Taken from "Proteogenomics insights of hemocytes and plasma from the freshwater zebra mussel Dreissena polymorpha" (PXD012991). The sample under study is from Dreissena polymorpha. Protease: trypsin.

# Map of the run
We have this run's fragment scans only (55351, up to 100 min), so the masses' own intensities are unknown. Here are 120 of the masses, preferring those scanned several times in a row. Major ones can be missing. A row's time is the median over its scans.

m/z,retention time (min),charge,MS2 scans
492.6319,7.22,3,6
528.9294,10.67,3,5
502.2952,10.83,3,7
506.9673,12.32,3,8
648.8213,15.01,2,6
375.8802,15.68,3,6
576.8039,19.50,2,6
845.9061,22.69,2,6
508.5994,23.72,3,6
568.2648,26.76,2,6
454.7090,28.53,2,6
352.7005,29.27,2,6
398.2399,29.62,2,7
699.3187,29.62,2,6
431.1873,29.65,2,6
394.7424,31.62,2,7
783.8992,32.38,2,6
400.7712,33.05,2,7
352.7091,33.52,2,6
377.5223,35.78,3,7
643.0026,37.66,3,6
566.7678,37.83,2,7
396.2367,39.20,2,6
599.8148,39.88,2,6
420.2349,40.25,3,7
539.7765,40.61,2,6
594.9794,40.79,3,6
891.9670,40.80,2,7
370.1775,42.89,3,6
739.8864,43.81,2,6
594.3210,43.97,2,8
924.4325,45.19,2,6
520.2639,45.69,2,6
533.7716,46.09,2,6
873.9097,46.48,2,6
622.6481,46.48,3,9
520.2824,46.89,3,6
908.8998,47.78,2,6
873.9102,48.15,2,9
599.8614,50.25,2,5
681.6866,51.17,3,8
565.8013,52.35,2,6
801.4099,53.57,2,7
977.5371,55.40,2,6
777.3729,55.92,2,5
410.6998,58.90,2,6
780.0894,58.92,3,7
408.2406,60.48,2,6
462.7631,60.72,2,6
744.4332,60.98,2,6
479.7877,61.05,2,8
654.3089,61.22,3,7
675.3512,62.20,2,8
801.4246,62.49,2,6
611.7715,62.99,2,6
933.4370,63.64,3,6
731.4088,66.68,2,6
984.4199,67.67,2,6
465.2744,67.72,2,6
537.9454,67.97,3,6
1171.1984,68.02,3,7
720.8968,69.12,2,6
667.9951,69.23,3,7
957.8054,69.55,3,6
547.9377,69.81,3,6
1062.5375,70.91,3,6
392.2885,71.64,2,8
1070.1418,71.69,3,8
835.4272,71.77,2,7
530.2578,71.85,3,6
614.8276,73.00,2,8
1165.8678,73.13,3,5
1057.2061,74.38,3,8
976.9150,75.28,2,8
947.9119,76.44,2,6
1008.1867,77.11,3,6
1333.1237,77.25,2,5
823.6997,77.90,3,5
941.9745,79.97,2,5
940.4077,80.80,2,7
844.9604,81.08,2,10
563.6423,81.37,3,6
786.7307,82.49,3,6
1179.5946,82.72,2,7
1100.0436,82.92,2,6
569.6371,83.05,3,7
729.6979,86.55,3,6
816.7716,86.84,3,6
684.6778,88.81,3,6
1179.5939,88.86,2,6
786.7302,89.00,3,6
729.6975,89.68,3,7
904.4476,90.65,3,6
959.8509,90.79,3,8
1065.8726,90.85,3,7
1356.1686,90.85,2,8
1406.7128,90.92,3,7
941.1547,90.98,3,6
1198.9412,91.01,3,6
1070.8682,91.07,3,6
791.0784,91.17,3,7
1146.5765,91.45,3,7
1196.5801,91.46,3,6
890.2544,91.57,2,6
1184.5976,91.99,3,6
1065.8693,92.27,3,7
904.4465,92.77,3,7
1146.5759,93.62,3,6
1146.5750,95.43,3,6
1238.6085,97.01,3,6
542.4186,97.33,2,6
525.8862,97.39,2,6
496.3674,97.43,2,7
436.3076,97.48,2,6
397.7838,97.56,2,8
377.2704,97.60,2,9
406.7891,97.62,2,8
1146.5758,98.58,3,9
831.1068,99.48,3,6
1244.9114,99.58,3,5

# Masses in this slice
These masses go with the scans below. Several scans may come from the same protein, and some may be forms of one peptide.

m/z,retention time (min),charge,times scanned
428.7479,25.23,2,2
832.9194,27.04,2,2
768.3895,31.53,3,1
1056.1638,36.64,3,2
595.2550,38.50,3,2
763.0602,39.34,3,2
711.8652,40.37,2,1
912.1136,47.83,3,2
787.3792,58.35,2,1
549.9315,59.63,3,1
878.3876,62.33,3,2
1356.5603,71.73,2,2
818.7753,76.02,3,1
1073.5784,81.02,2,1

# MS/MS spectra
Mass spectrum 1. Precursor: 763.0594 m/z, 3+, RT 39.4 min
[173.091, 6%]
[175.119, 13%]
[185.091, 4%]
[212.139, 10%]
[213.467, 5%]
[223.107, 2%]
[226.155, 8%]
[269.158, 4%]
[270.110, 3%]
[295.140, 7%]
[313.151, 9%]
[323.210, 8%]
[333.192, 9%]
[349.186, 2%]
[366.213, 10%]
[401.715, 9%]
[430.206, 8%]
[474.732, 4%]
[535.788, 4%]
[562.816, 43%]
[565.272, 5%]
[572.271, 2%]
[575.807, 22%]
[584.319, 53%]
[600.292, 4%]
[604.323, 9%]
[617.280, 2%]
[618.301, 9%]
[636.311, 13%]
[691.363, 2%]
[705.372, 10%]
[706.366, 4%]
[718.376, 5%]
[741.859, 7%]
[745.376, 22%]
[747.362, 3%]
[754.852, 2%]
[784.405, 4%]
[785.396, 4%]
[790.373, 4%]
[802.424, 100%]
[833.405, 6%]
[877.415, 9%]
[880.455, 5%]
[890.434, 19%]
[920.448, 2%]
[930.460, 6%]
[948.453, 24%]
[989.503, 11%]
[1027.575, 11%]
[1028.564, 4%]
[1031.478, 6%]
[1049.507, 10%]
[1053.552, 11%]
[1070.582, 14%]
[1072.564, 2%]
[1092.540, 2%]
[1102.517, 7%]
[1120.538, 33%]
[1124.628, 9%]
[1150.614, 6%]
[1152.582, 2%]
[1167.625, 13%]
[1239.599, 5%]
Annotated peaks: y1 at 175.12; y6 at 604.32; y7 at 705.37; y8 at 802.42; y8(2+) at 401.72; y10 at 1070.58; y10(2+) at 535.79; y11 at 1167.63; y11(2+) at 584.32; b2 at 173.09; b8 at 790.37; b9 at 877.42; b11 at 1049.51; b12 at 1120.54; y8-H2O at 784.41; y8-NH3 at 785.40; y10-NH3 at 1053.55; y11-NH3 at 1150.61; y11-NH3(2+) at 575.81; b9-H2O(2+) at 430.21; b11-H2O at 1031.48; b12-H2O at 1102.52; b13-H2O(2+) at 600.29; a12 at 1092.54; internal PS at 185.09; internal PK(carb) at 269.16; internal PSQ-H2O at 295.14; internal PSQ at 313.15; internal PPK(carb) at 366.21; internal PAHSTA at 565.27; internal PSQPAH at 618.30
Possible sequences: {"TAPSQPAHSTAAPPK(carb)PTGMGAIR": 0.40}
Protein: PDZ and LIM domain protein Zasp (DPMN_030916, A0A9D4RGT9), if the peptide is right

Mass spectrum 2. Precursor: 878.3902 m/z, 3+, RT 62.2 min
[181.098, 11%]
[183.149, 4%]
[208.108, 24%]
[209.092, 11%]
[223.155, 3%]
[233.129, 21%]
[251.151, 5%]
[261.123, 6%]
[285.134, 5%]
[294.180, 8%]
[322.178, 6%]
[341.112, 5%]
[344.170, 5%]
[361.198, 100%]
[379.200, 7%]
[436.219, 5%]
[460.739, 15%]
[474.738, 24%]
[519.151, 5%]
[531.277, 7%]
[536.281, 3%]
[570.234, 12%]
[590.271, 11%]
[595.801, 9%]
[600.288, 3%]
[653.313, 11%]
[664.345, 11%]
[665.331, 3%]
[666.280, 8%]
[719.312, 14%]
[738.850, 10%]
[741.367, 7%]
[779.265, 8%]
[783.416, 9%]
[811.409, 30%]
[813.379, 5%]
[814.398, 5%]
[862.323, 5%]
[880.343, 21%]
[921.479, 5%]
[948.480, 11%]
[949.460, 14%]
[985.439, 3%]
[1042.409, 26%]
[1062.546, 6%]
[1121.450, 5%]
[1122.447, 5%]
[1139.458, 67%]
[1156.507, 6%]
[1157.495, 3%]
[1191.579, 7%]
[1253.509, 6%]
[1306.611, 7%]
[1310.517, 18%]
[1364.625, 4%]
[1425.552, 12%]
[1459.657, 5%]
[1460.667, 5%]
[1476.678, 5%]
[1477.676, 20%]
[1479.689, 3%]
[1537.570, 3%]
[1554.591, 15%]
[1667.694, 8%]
Annotated peaks: y2 at 361.20; y4 at 590.27; y5 at 719.31; y7 at 1042.41; y8 at 1139.46; y8(2+) at 570.23; y9 at 1253.51; y10 at 1310.52; y11 at 1425.55; y12 at 1554.59; y13 at 1667.69; y2-NH3 at 344.17; y6-NH3 at 862.32; y8-H2O at 1121.45; y8-NH3 at 1122.45; y12-NH3 at 1537.57; b2-H2O at 208.11; b2-NH3 at 209.09; b3-NH3 at 322.18; b4-NH3 at 379.20; b5-NH3 at 436.22; b6-H2O at 536.28; b7-H2O at 664.35; b7-NH3 at 665.33; b8-H2O at 811.41; b9-H2O at 948.48; b9-NH3 at 949.46; b9-H2O(2+) at 474.74; b10-NH3 at 1062.55; b10-H2O(2+) at 531.28; b11-NH3 at 1191.58; b11-H2O(2+) at 595.80; b12-NH3 at 1306.61; b12-H2O(2+) at 653.31; b14-H2O at 1476.68; b14-NH3 at 1477.68; b14-H2O(2+) at 738.85; internal HL-CO at 223.16; internal PY-CO at 233.13; internal HL at 251.15; internal PY at 261.12; internal FH at 285.13; internal C(cam)END at 519.15; internal PYC(cam)END at 779.27
Possible sequences: {"QPIGGTQFHLEDGNPYC(cam)ENDWR": 0.90}
Protein: PDZ and LIM domain protein Zasp (DPMN_030916, A0A9D4RGT9)

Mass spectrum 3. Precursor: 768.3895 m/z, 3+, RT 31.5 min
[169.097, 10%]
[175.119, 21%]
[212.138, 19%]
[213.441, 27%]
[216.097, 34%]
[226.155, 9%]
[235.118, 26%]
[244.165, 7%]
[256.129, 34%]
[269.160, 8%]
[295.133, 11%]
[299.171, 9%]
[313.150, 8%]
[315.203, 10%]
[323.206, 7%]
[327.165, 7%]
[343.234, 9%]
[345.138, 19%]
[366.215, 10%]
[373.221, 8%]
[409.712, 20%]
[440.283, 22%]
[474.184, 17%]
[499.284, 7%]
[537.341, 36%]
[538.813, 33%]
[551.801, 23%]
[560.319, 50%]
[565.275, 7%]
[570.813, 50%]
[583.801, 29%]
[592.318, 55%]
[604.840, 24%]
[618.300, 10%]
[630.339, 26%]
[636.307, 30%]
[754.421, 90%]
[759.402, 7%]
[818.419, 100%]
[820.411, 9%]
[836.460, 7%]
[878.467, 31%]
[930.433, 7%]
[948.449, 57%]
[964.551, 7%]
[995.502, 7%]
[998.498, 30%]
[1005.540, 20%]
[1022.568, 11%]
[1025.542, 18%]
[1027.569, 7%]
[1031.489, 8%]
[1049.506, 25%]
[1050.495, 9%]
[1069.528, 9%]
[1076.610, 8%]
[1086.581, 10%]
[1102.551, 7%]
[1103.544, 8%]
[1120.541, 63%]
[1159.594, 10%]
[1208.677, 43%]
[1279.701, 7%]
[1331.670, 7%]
Annotated peaks: y1 at 175.12; y8 at 818.42; y8(2+) at 409.71; y10 at 1086.58; y11(2+) at 592.32; b11 at 1049.51; b12 at 1120.54; y8-CH4SO at 754.42; y11-CH4SO(2+) at 560.32; y11-NH3(2+) at 583.80; b7-NH3 at 636.31; b11-H2O at 1031.49; internal APS at 256.13; internal PSQ at 313.15; internal PPK(carb) at 366.22; internal PAHSTA at 565.28; internal PSQPAH at 618.30
Possible sequences: {"TAPSQPAHSTAAPPK(carb)PTGM(ox)GAIR": 0.40}
Protein: PDZ and LIM domain protein Zasp (DPMN_030916, A0A9D4RGT9), if the peptide is right

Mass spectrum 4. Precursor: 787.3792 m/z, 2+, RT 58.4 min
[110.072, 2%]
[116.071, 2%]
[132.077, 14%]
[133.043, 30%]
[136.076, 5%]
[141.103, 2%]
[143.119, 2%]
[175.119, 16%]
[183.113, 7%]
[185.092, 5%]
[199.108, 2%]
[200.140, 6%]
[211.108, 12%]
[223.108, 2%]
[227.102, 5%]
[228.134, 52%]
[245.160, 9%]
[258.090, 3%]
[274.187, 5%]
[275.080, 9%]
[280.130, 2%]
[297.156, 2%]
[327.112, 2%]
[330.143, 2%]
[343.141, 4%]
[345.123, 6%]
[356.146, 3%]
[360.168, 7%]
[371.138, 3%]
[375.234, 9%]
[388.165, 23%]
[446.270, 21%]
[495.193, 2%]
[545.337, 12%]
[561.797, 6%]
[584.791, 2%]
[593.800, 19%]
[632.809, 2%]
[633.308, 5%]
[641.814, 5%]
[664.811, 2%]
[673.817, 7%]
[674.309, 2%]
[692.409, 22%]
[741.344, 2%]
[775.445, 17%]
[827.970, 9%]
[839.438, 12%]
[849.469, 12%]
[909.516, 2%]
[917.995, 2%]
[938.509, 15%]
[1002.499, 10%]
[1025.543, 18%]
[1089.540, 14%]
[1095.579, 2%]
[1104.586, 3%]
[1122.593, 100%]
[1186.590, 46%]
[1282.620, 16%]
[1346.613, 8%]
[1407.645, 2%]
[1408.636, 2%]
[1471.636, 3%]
Annotated peaks: y1 at 175.12; y2 at 274.19; y3 at 375.23; y4 at 446.27; y5 at 545.34; y6 at 692.41; y7 at 839.44; y8 at 1002.50; y9 at 1089.54; y10 at 1186.59; y10(2+) at 593.80; y11 at 1346.61; y11(2+) at 673.82; b2 at 228.13; b3 at 388.17; y7-CH4SO at 775.45; y8-CH4SO at 938.51; y9-CH4SO at 1025.54; y10-CH4SO at 1122.59; y10-CH4SO(2+) at 561.80; y10-H2O(2+) at 584.79; y11-CH4SO at 1282.62; y11-CH4SO(2+) at 641.81; y11-H2O(2+) at 664.81; b2-NH3 at 211.11; b3-NH3 at 371.14; a2 at 200.14; a3 at 360.17; internal PS at 185.09; internal C(cam)P at 258.09; internal NC(cam) at 275.08; internal C(cam)PS-H2O at 327.11; internal C(cam)PS at 345.12; internal PSYM(ox) at 495.19; imm. C(cam) at 133.04; imm. Y at 136.08
Possible sequences: {"INC(cam)PSYM(ox)FVATVR": 0.99}
Protein: Dermatopontin (DPMN_014567, A0A9D4N9X5)

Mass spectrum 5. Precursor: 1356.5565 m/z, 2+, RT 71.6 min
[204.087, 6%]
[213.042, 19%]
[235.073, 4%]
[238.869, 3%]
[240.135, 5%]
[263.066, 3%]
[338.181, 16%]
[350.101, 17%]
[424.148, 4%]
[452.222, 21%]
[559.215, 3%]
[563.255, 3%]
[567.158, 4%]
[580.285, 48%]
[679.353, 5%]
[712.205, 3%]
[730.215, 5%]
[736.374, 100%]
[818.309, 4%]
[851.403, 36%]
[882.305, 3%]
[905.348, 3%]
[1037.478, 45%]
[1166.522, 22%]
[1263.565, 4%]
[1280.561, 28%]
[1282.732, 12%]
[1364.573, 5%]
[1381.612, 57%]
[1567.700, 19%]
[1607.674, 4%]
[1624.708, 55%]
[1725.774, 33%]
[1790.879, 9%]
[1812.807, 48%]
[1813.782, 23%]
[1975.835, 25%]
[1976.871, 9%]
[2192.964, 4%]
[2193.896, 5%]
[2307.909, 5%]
Annotated peaks: y2 at 338.18; y3 at 452.22; y4 at 580.29; y5 at 679.35; y6 at 736.37; y7 at 851.40; y8 at 1037.48; y9 at 1166.52; y10 at 1280.56; y11 at 1381.61; y12 at 1567.70; y13 at 1624.71; y14 at 1725.77; y15 at 1812.81; y16 at 1975.84; y19 at 2307.91; y4-NH3 at 563.26; y11-NH3 at 1364.57; y13-NH3 at 1607.67; b3-H2O at 240.14; b6-H2O at 559.22; b8-H2O at 882.31; internal SM(ox) at 235.07; internal SM(ox)D at 350.10
Possible sequences: {"GISM(ox)DGC(cam)YSTGWTNEWDGVQNYR": 0.99}
Protein: Dermatopontin (DPMN_014567, A0A9D4N9X5)

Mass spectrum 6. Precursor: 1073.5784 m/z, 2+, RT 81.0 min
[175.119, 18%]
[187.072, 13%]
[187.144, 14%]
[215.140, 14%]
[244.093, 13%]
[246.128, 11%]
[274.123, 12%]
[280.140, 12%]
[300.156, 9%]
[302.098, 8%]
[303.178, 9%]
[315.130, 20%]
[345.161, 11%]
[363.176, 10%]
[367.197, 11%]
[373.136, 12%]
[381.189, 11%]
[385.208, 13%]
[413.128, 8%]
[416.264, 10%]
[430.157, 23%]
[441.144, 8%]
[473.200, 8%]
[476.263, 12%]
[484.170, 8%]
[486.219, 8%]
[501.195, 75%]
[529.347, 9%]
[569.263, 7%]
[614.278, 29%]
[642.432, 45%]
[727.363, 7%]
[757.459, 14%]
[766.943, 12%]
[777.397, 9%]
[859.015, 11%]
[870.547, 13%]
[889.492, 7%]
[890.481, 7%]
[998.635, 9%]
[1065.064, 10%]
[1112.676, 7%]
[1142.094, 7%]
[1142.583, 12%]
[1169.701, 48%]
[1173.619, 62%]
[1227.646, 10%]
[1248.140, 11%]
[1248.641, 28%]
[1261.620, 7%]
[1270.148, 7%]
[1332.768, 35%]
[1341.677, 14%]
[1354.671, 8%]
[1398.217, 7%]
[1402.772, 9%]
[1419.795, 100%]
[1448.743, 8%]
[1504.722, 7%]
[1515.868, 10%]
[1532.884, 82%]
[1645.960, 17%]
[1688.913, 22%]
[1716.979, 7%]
Annotated peaks: y1 at 175.12; y2 at 303.18; y3 at 416.26; y4 at 529.35; y5 at 642.43; y6 at 757.46; y7 at 870.55; y8 at 998.64; y9 at 1112.68; y10 at 1169.70; y11 at 1332.77; y12 at 1419.80; y13 at 1532.88; y13(2+) at 766.94; y14 at 1645.96; y15(2+) at 859.02; b2 at 187.07; b3 at 315.13; b4 at 430.16; b5 at 501.20; b6 at 614.28; b7 at 727.36; b14 at 1504.72; y12-NH3 at 1402.77; y13-NH3 at 1515.87; b4-NH3 at 413.13; b5-NH3 at 484.17; a5 at 473.20; prec-NH3(2+) at 1065.06; internal QD at 244.09; internal DAI at 300.16
Possible sequences: {"DAQDAIISYGNKLDLLLQR": 0.99}
Protein: PDZ and LIM domain protein Zasp (DPMN_030916, A0A9D4RGT9)

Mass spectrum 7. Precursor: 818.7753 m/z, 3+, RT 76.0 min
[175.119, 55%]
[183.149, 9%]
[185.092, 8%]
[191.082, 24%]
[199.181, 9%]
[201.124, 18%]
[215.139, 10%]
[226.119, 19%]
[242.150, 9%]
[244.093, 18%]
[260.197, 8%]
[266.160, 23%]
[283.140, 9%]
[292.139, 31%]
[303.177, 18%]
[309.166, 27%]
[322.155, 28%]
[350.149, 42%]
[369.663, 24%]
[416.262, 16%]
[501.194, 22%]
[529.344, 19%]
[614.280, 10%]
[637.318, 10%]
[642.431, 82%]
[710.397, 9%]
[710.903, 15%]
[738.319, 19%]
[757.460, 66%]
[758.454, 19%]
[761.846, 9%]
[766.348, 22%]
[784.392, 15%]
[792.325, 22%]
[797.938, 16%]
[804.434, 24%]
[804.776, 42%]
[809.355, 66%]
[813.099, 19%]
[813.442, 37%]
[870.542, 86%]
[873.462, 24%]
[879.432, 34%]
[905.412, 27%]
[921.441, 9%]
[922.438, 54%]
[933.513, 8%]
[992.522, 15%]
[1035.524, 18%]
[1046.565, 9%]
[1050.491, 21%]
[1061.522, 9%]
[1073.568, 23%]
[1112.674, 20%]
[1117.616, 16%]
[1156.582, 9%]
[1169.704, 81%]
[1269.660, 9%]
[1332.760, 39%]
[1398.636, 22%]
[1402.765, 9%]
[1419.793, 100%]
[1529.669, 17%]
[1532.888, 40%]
Compared with scan 6, this peptide measures about 308.16 Da heavier. Shared peaks include that scan's y5, y6, y7, y9, y10, y11, y12 and y13. Shifted by that mass: that scan's b4 to 738.32 (b6 here), b5 to 809.36 (b7 here), b6 to 922.44 (b8 here), b7 to 1035.52 (b9 here).
Annotated peaks: y1 at 175.12; y2 at 303.18; y3 at 416.26; y4 at 529.34; y5 at 642.43; y6 at 757.46; y7 at 870.54; y9 at 1112.67; y10 at 1169.70; y11 at 1332.76; y12 at 1419.79; y12(2+) at 710.40; y13 at 1532.89; y19(2+) at 1073.57; b2 at 309.17; b6 at 738.32; b6(2+) at 369.66; b7 at 809.36; b8 at 922.44; b9 at 1035.52; y12-NH3 at 1402.77; b2-NH3 at 292.14; b7-NH3 at 792.33; b8-NH3 at 905.41; b14-NH3(2+) at 784.39; prec-NH3(3+) at 813.10; internal IS at 201.12; internal LQ at 242.15; internal QD at 244.09; y12(2+) M+1 at 710.90
Possible sequences: {"HK(carb)DAQDAIISYGNKLDLLLQR": 0.90}
Protein: PDZ and LIM domain protein Zasp (DPMN_030916, A0A9D4RGT9)

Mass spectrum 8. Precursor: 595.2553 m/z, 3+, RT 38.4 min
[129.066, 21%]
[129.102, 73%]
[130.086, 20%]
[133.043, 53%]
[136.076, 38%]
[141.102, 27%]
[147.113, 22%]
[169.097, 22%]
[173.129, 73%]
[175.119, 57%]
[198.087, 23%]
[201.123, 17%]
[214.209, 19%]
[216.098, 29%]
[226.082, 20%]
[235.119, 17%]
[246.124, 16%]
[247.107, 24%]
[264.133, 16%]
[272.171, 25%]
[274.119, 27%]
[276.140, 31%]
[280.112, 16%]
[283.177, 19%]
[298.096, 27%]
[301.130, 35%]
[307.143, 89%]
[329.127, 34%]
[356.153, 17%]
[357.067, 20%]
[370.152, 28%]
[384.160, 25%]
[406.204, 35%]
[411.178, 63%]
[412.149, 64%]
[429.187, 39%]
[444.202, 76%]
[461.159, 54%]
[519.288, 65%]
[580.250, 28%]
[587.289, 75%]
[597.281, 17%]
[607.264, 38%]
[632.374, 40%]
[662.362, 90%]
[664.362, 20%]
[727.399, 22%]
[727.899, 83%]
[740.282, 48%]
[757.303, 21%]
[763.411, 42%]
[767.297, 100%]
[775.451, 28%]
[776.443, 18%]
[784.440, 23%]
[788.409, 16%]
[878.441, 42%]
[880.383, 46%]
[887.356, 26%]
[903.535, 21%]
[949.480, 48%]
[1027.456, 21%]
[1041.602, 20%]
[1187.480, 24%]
Annotated peaks: y1 at 147.11; y2 at 307.14; y3 at 444.20; y4 at 607.26; y5 at 767.30; y6 at 880.38; y7 at 1027.46; y8 at 1187.48; b3 at 429.19; b5 at 597.28; b6 at 757.30; y1-H2O at 129.10; y1-NH3 at 130.09; b2-H2O at 274.12; b3-H2O at 411.18; b5-NH3 at 580.25; b6-NH3 at 740.28; b6-H2O(2+) at 370.15; b7-NH3 at 887.36; a2 at 264.13; internal PAC(cam) at 329.13; internal C(cam)YH at 461.16; imm. C(cam) at 133.04; imm. Y at 136.08
Possible sequences: {"QYHPAC(cam)FLC(cam)YHC(cam)K": 0.99}
Protein: PDZ and LIM domain protein Zasp (DPMN_030916, A0A9D4RGT9)

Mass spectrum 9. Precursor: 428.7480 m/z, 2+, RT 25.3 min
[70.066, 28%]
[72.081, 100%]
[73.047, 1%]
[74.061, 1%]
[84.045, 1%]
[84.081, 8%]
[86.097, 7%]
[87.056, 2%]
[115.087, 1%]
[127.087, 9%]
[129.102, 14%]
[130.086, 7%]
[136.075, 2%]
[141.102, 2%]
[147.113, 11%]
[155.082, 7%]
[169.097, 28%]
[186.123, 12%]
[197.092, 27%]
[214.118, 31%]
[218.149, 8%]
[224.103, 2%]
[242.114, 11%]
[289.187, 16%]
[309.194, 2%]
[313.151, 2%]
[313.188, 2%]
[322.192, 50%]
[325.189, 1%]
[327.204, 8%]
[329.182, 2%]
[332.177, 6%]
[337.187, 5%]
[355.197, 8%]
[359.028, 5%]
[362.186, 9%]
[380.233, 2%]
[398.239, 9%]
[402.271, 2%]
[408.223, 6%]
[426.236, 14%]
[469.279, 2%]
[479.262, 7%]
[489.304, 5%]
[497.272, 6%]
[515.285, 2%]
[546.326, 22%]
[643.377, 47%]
Annotated peaks: y1 at 147.11; y2 at 218.15; y3 at 289.19; y4 at 402.27; y5 at 489.30; y6 at 546.33; y7 at 643.38; y7(2+) at 322.19; b2 at 214.12; y1-H2O at 129.10; y1-NH3 at 130.09; y7-H2O(2+) at 313.19; b2-NH3 at 197.09; a2 at 186.12; internal PG-CO at 127.09; internal PG at 155.08; internal PGS-H2O at 224.10; internal PGS at 242.11; internal GSLA at 329.18; internal PGSL at 355.20; internal PGSLA at 426.24; internal PGSLAA at 497.27; imm. P at 70.07; imm. V at 72.08; imm. K-NH3 at 84.08; imm. L/I at 86.10; imm. N at 87.06
Possible sequences: {"VNPGSLAAK": 0.99}
Protein: PDZ and LIM domain protein Zasp (DPMN_030916, A0A9D4RGT9)

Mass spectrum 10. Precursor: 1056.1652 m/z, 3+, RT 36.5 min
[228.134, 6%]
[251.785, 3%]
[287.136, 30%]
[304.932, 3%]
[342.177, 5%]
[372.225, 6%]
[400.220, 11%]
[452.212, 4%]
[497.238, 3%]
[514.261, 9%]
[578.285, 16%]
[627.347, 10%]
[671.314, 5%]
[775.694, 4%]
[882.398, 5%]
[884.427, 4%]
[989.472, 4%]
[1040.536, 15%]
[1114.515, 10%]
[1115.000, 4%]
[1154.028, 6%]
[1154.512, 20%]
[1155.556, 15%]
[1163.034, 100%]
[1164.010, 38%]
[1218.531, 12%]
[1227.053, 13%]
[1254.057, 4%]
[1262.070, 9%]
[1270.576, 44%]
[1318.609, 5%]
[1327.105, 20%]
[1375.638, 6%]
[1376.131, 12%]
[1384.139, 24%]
Annotated peaks: y8 at 884.43; y9 at 1040.54; y10 at 1155.56; y10(2+) at 578.29; y11 at 1270.58; y12(2+) at 671.31; y17(2+) at 989.47; y19(2+) at 1114.52; y20(2+) at 1163.03; y21(2+) at 1227.05; y23(2+) at 1327.11; y24(2+) at 1384.14; b3 at 287.14; b4 at 400.22; b5 at 514.26; b6 at 627.35; y20-H2O(2+) at 1154.03; y20-NH3(2+) at 1154.51; y21-NH3(2+) at 1218.53; y22-NH3(2+) at 1262.07; y23-NH3(2+) at 1318.61; y24-NH3(2+) at 1375.64; b5-NH3 at 497.24; a4 at 372.23; internal NI at 228.13; internal NIN at 342.18; y24-NH3(2+) M+1 at 1376.13
Possible sequences: {"TANINLSQPSYSKYEEADDRGNVSHQSR": 0.90}
Protein: PDZ and LIM domain protein Zasp (DPMN_030916, A0A9D4RGT9)

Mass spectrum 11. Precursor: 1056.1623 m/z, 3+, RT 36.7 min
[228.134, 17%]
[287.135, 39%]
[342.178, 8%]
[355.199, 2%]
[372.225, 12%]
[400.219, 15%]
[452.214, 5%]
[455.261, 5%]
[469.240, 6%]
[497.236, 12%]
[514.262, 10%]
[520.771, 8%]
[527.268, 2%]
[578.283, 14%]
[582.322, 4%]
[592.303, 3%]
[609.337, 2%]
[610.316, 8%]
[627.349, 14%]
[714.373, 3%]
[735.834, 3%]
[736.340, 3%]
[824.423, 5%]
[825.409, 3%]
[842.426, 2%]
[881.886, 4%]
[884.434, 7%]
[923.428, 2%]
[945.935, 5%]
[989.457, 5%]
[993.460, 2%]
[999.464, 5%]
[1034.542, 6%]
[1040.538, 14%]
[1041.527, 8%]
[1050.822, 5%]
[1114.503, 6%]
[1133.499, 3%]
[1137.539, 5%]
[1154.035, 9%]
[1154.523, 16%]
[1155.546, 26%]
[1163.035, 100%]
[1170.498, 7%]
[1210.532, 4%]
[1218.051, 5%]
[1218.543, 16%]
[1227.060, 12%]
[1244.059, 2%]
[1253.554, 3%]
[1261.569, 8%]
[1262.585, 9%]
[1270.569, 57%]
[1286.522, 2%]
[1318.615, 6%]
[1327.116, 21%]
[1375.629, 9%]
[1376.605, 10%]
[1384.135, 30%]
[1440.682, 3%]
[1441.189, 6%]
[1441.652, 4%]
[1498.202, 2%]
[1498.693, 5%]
Same precursor as scan 10 and at about the same time. Recurring here: scan 10's y10, y10(2+), y17(2+), y19(2+), y20(2+), y21(2+), y23(2+) and y24(2+).
Annotated peaks: y4 at 527.27; y8 at 884.43; y9 at 1040.54; y9(2+) at 520.77; y10 at 1155.55; y10(2+) at 578.28; y13(2+) at 735.83; y15(2+) at 881.89; y16(2+) at 945.94; y17(2+) at 989.46; y19(2+) at 1114.50; y20(2+) at 1163.04; y21(2+) at 1227.06; y23(2+) at 1327.12; y24(2+) at 1384.14; y25(2+) at 1440.68; b3 at 287.14; b4 at 400.22; b5 at 514.26; b6 at 627.35; b7 at 714.37; b8 at 842.43; y10-H2O at 1137.54; y11-NH3 at 1253.55; y20-H2O(2+) at 1154.04; y20-NH3(2+) at 1154.52; y21-H2O(2+) at 1218.05; y22-H2O(2+) at 1261.57; y23-NH3(2+) at 1318.62; y24-NH3(2+) at 1375.63; b5-NH3 at 497.24; b6-H2O at 609.34; b6-NH3 at 610.32; b8-H2O at 824.42; b8-NH3 at 825.41; b22-H2O(2+) at 1218.54; a4 at 372.23; internal NI at 228.13; internal NIN at 342.18; internal NINL at 455.26; y13(2+) M+1 at 736.34; y25(2+) M+1 at 1441.19
Possible sequences: {"TANINLSQPSYSKYEEADDRGNVSHQSR": 0.99}
Protein: PDZ and LIM domain protein Zasp (DPMN_030916, A0A9D4RGT9)

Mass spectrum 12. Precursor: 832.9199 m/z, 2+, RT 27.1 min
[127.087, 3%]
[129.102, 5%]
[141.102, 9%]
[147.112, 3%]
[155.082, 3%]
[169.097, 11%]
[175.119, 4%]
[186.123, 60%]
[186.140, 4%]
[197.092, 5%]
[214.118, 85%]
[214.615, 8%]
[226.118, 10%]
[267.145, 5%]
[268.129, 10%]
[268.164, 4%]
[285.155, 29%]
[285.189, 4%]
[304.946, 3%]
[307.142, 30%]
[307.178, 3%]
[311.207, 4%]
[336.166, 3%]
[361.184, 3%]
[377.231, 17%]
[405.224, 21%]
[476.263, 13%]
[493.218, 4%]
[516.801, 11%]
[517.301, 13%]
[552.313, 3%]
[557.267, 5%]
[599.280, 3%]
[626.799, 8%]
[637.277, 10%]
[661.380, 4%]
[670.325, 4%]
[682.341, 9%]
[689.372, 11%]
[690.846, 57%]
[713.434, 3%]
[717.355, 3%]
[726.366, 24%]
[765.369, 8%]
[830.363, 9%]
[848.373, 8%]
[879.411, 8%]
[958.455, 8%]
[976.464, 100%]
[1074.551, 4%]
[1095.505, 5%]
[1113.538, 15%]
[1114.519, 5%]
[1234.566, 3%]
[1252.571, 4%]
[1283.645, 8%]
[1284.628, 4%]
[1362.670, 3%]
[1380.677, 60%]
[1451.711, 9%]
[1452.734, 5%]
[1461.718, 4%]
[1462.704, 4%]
Annotated peaks: y1 at 147.11; y2 at 307.14; y3 at 493.22; y5 at 637.28; y6 at 765.37; y7 at 879.41; y8 at 976.46; y9 at 1113.54; y9(2+) at 557.27; y11 at 1283.65; y12 at 1380.68; y12(2+) at 690.85; y13 at 1451.71; y13(2+) at 726.37; b2 at 214.12; b3 at 285.16; b6 at 552.31; b7 at 689.37; y1-H2O at 129.10; y8-H2O at 958.46; y9-H2O at 1095.51; y12-H2O at 1362.67; y12-NH3(2+) at 682.34; y13-H2O(2+) at 717.36; b2-NH3 at 197.09; b3-H2O at 267.15; b3-NH3 at 268.13; a2 at 186.12; a7 at 661.38; internal PG-CO at 127.09; internal AP-CO at 141.10; internal PG at 155.08; internal AP at 169.10; internal APG at 226.12; internal VAP at 268.16; internal PGLH at 405.22; internal PNKGSW at 670.33
Possible sequences: {"NVAPGLHPNKGSWC(cam)K": 0.99}
Protein: Dermatopontin (DPMN_014567, A0A9D4N9X5)

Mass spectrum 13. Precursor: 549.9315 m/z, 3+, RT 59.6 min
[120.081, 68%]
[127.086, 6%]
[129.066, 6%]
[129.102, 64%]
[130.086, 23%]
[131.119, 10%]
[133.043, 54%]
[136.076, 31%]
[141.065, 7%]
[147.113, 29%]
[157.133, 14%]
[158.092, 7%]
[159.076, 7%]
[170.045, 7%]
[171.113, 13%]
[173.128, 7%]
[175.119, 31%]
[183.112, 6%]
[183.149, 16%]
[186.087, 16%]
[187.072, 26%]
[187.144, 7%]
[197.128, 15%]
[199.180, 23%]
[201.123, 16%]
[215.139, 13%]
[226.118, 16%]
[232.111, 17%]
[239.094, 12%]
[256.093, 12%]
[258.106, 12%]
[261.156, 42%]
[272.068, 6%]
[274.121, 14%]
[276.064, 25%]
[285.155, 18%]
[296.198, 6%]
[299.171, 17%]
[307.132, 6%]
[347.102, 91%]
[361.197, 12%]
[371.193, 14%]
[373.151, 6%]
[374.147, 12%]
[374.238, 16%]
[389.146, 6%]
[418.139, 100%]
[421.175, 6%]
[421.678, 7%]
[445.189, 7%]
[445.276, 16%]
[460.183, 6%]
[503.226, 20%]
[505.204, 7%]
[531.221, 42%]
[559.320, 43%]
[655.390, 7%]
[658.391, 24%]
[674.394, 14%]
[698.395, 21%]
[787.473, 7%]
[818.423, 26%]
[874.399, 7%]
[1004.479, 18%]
Annotated peaks: y1 at 147.11; y2 at 261.16; y3 at 374.24; y4 at 445.28; y5 at 559.32; y6 at 658.39; y7 at 818.42; y9 at 1004.48; b2 at 276.06; b3 at 347.10; b4 at 418.14; b5 at 531.22; y1-H2O at 129.10; y1-NH3 at 130.09; a1 at 133.04; a5 at 503.23; internal NA-CO at 158.09; internal DA-CO at 159.08; internal IG at 171.11; internal NA at 186.09; internal DA at 187.07; internal DAA at 258.11; internal VNA at 285.16; internal NAL at 299.17; internal DAAI at 371.19; internal C(cam)VN at 374.15; internal EC(cam)V at 389.15; internal C(cam)VNA at 445.19; internal IGEC(cam) at 460.18
Possible sequences: {"C(cam)DAAIIGEC(cam)VNALNK": 0.99}
Protein: PDZ and LIM domain protein Zasp (DPMN_030916, A0A9D4RGT9)

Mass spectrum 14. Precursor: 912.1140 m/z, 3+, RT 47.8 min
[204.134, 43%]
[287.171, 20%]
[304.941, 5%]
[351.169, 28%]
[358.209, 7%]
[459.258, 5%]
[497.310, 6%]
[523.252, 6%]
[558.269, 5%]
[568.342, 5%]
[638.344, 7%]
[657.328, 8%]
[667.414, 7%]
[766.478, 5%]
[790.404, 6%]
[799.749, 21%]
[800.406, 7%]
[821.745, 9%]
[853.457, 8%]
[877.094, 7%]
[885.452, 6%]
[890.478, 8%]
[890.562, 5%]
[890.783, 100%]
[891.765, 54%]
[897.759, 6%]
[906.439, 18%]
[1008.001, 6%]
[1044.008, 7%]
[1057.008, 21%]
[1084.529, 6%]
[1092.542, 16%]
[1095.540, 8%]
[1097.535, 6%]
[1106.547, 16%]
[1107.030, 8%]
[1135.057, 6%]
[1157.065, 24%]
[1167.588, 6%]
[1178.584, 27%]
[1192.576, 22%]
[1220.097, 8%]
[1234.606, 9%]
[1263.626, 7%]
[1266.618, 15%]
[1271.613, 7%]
Annotated peaks: y2 at 204.13; y3 at 351.17; y5 at 523.25; b6 at 558.27; b7 at 657.33; b9 at 853.46; b11 at 1084.53; b18(2+) at 906.44; b21(2+) at 1057.01; b22(2+) at 1106.55; b23(2+) at 1157.07; b24(2+) at 1192.58; y3-CH4SO at 287.17; y4-CH4SO at 358.21; y5-CH4SO at 459.26; b22-H2O(2+) at 1097.54; prec-CH4SO(3+) at 890.78
Possible sequences: {"TGDAGRVPVC(cam)ASC(cam)GGPIRGPFVTAM(ox)GK": 0.90}
Protein: PDZ and LIM domain protein Zasp (DPMN_030916, A0A9D4RGT9)

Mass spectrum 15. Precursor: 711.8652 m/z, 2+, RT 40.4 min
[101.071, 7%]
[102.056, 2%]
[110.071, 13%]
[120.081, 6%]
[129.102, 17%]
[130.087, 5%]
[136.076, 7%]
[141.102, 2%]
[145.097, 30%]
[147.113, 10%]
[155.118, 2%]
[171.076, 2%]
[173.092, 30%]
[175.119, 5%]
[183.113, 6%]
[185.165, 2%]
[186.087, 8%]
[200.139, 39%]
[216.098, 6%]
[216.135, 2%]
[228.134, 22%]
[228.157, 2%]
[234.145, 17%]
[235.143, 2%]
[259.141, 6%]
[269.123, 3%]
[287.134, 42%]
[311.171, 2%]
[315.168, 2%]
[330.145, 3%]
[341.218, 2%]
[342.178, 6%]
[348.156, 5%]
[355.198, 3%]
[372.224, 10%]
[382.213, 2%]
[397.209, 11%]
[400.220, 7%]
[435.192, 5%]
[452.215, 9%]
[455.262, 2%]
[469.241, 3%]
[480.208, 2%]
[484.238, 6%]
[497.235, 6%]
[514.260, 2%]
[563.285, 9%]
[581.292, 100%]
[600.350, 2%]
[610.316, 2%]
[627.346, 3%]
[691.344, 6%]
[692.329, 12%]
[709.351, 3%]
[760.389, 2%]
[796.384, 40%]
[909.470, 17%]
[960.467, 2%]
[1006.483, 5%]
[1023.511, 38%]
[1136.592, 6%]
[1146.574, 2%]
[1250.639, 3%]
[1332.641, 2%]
Against scan 11, the neutral mass is about 1743.75 Da lighter. Recurring here: scan 11's b3, b4, b5 and b6.
Annotated peaks: y1 at 147.11; y2 at 234.15; y3 at 397.21; y4 at 484.24; y5 at 581.29; y6 at 709.35; y7 at 796.38; y8 at 909.47; y9 at 1023.51; y10 at 1136.59; y11 at 1250.64; b2 at 173.09; b3 at 287.13; b4 at 400.22; b5 at 514.26; b6 at 627.35; y1-H2O at 129.10; y1-NH3 at 130.09; y2-H2O at 216.14; y5-H2O at 563.29; y6-H2O at 691.34; y6-NH3 at 692.33; y9-NH3 at 1006.48; b3-H2O at 269.12; b4-H2O at 382.21; b5-NH3 at 497.24; b6-NH3 at 610.32; a2 at 145.10; a3 at 259.14; a4 at 372.22; internal AN at 186.09; internal NI-CO at 200.14; internal SQ at 216.10; internal NI at 228.13; internal NLS at 315.17; internal PSY-H2O at 330.15; internal INL at 341.22; internal NIN at 342.18; internal PSY at 348.16; internal NINL at 455.26; imm. Q at 101.07; imm. Y at 136.08
Possible sequences: {"TANINLSQPSYSK": 0.99}
Protein: PDZ and LIM domain protein Zasp (DPMN_030916, A0A9D4RGT9)

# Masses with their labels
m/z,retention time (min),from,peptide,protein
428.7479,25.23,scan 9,VNPGSLAAK,PDZ and LIM domain protein Zasp (A0A9D4RGT9)
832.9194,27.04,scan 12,NVAPGLHPNKGSWC(cam)K,Dermatopontin (A0A9D4N9X5)
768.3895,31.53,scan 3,TAPSQPAHSTAAPPK(carb)PTGM(ox)GAIR (only a guess),"PDZ and LIM domain protein Zasp (A0A9D4RGT9), if the peptide is right"
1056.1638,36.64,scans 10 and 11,TANINLSQPSYSKYEEADDRGNVSHQSR,PDZ and LIM domain protein Zasp (A0A9D4RGT9)
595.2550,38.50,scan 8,QYHPAC(cam)FLC(cam)YHC(cam)K,PDZ and LIM domain protein Zasp (A0A9D4RGT9)
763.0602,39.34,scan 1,TAPSQPAHSTAAPPK(carb)PTGMGAIR (only a guess),"PDZ and LIM domain protein Zasp (A0A9D4RGT9), if the peptide is right"
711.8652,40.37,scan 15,TANINLSQPSYSK,PDZ and LIM domain protein Zasp (A0A9D4RGT9)
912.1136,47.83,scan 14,TGDAGRVPVC(cam)ASC(cam)GGPIRGPFVTAM(ox)GK,PDZ and LIM domain protein Zasp (A0A9D4RGT9)
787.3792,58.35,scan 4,INC(cam)PSYM(ox)FVATVR,Dermatopontin (A0A9D4N9X5)
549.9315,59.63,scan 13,C(cam)DAAIIGEC(cam)VNALNK,PDZ and LIM domain protein Zasp (A0A9D4RGT9)
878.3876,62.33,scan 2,QPIGGTQFHLEDGNPYC(cam)ENDWR,PDZ and LIM domain protein Zasp (A0A9D4RGT9)
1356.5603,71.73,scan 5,GISM(ox)DGC(cam)YSTGWTNEWDGVQNYR,Dermatopontin (A0A9D4N9X5)
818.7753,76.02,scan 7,HK(carb)DAQDAIISYGNKLDLLLQR,PDZ and LIM domain protein Zasp (A0A9D4RGT9)
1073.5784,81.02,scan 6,DAQDAIISYGNKLDLLLQR,PDZ and LIM domain protein Zasp (A0A9D4RGT9)

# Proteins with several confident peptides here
- Scans 2, 6, 7, 8, 9, 10, 11, 13, 14 and 15: 9 peptides of PDZ and LIM domain protein Zasp (DPMN_030916, A0A9D4RGT9). These scans cover residues 1-9, 31-51, 152-179, 285-311 and 358-407 of its 468 residues. Scans 1 and 3 may belong here too.
- Scans 4, 5 and 12: 3 peptides of Dermatopontin (DPMN_014567, A0A9D4N9X5). These scans cover residues 30-42, 60-74 and 121-143 of its 177 residues.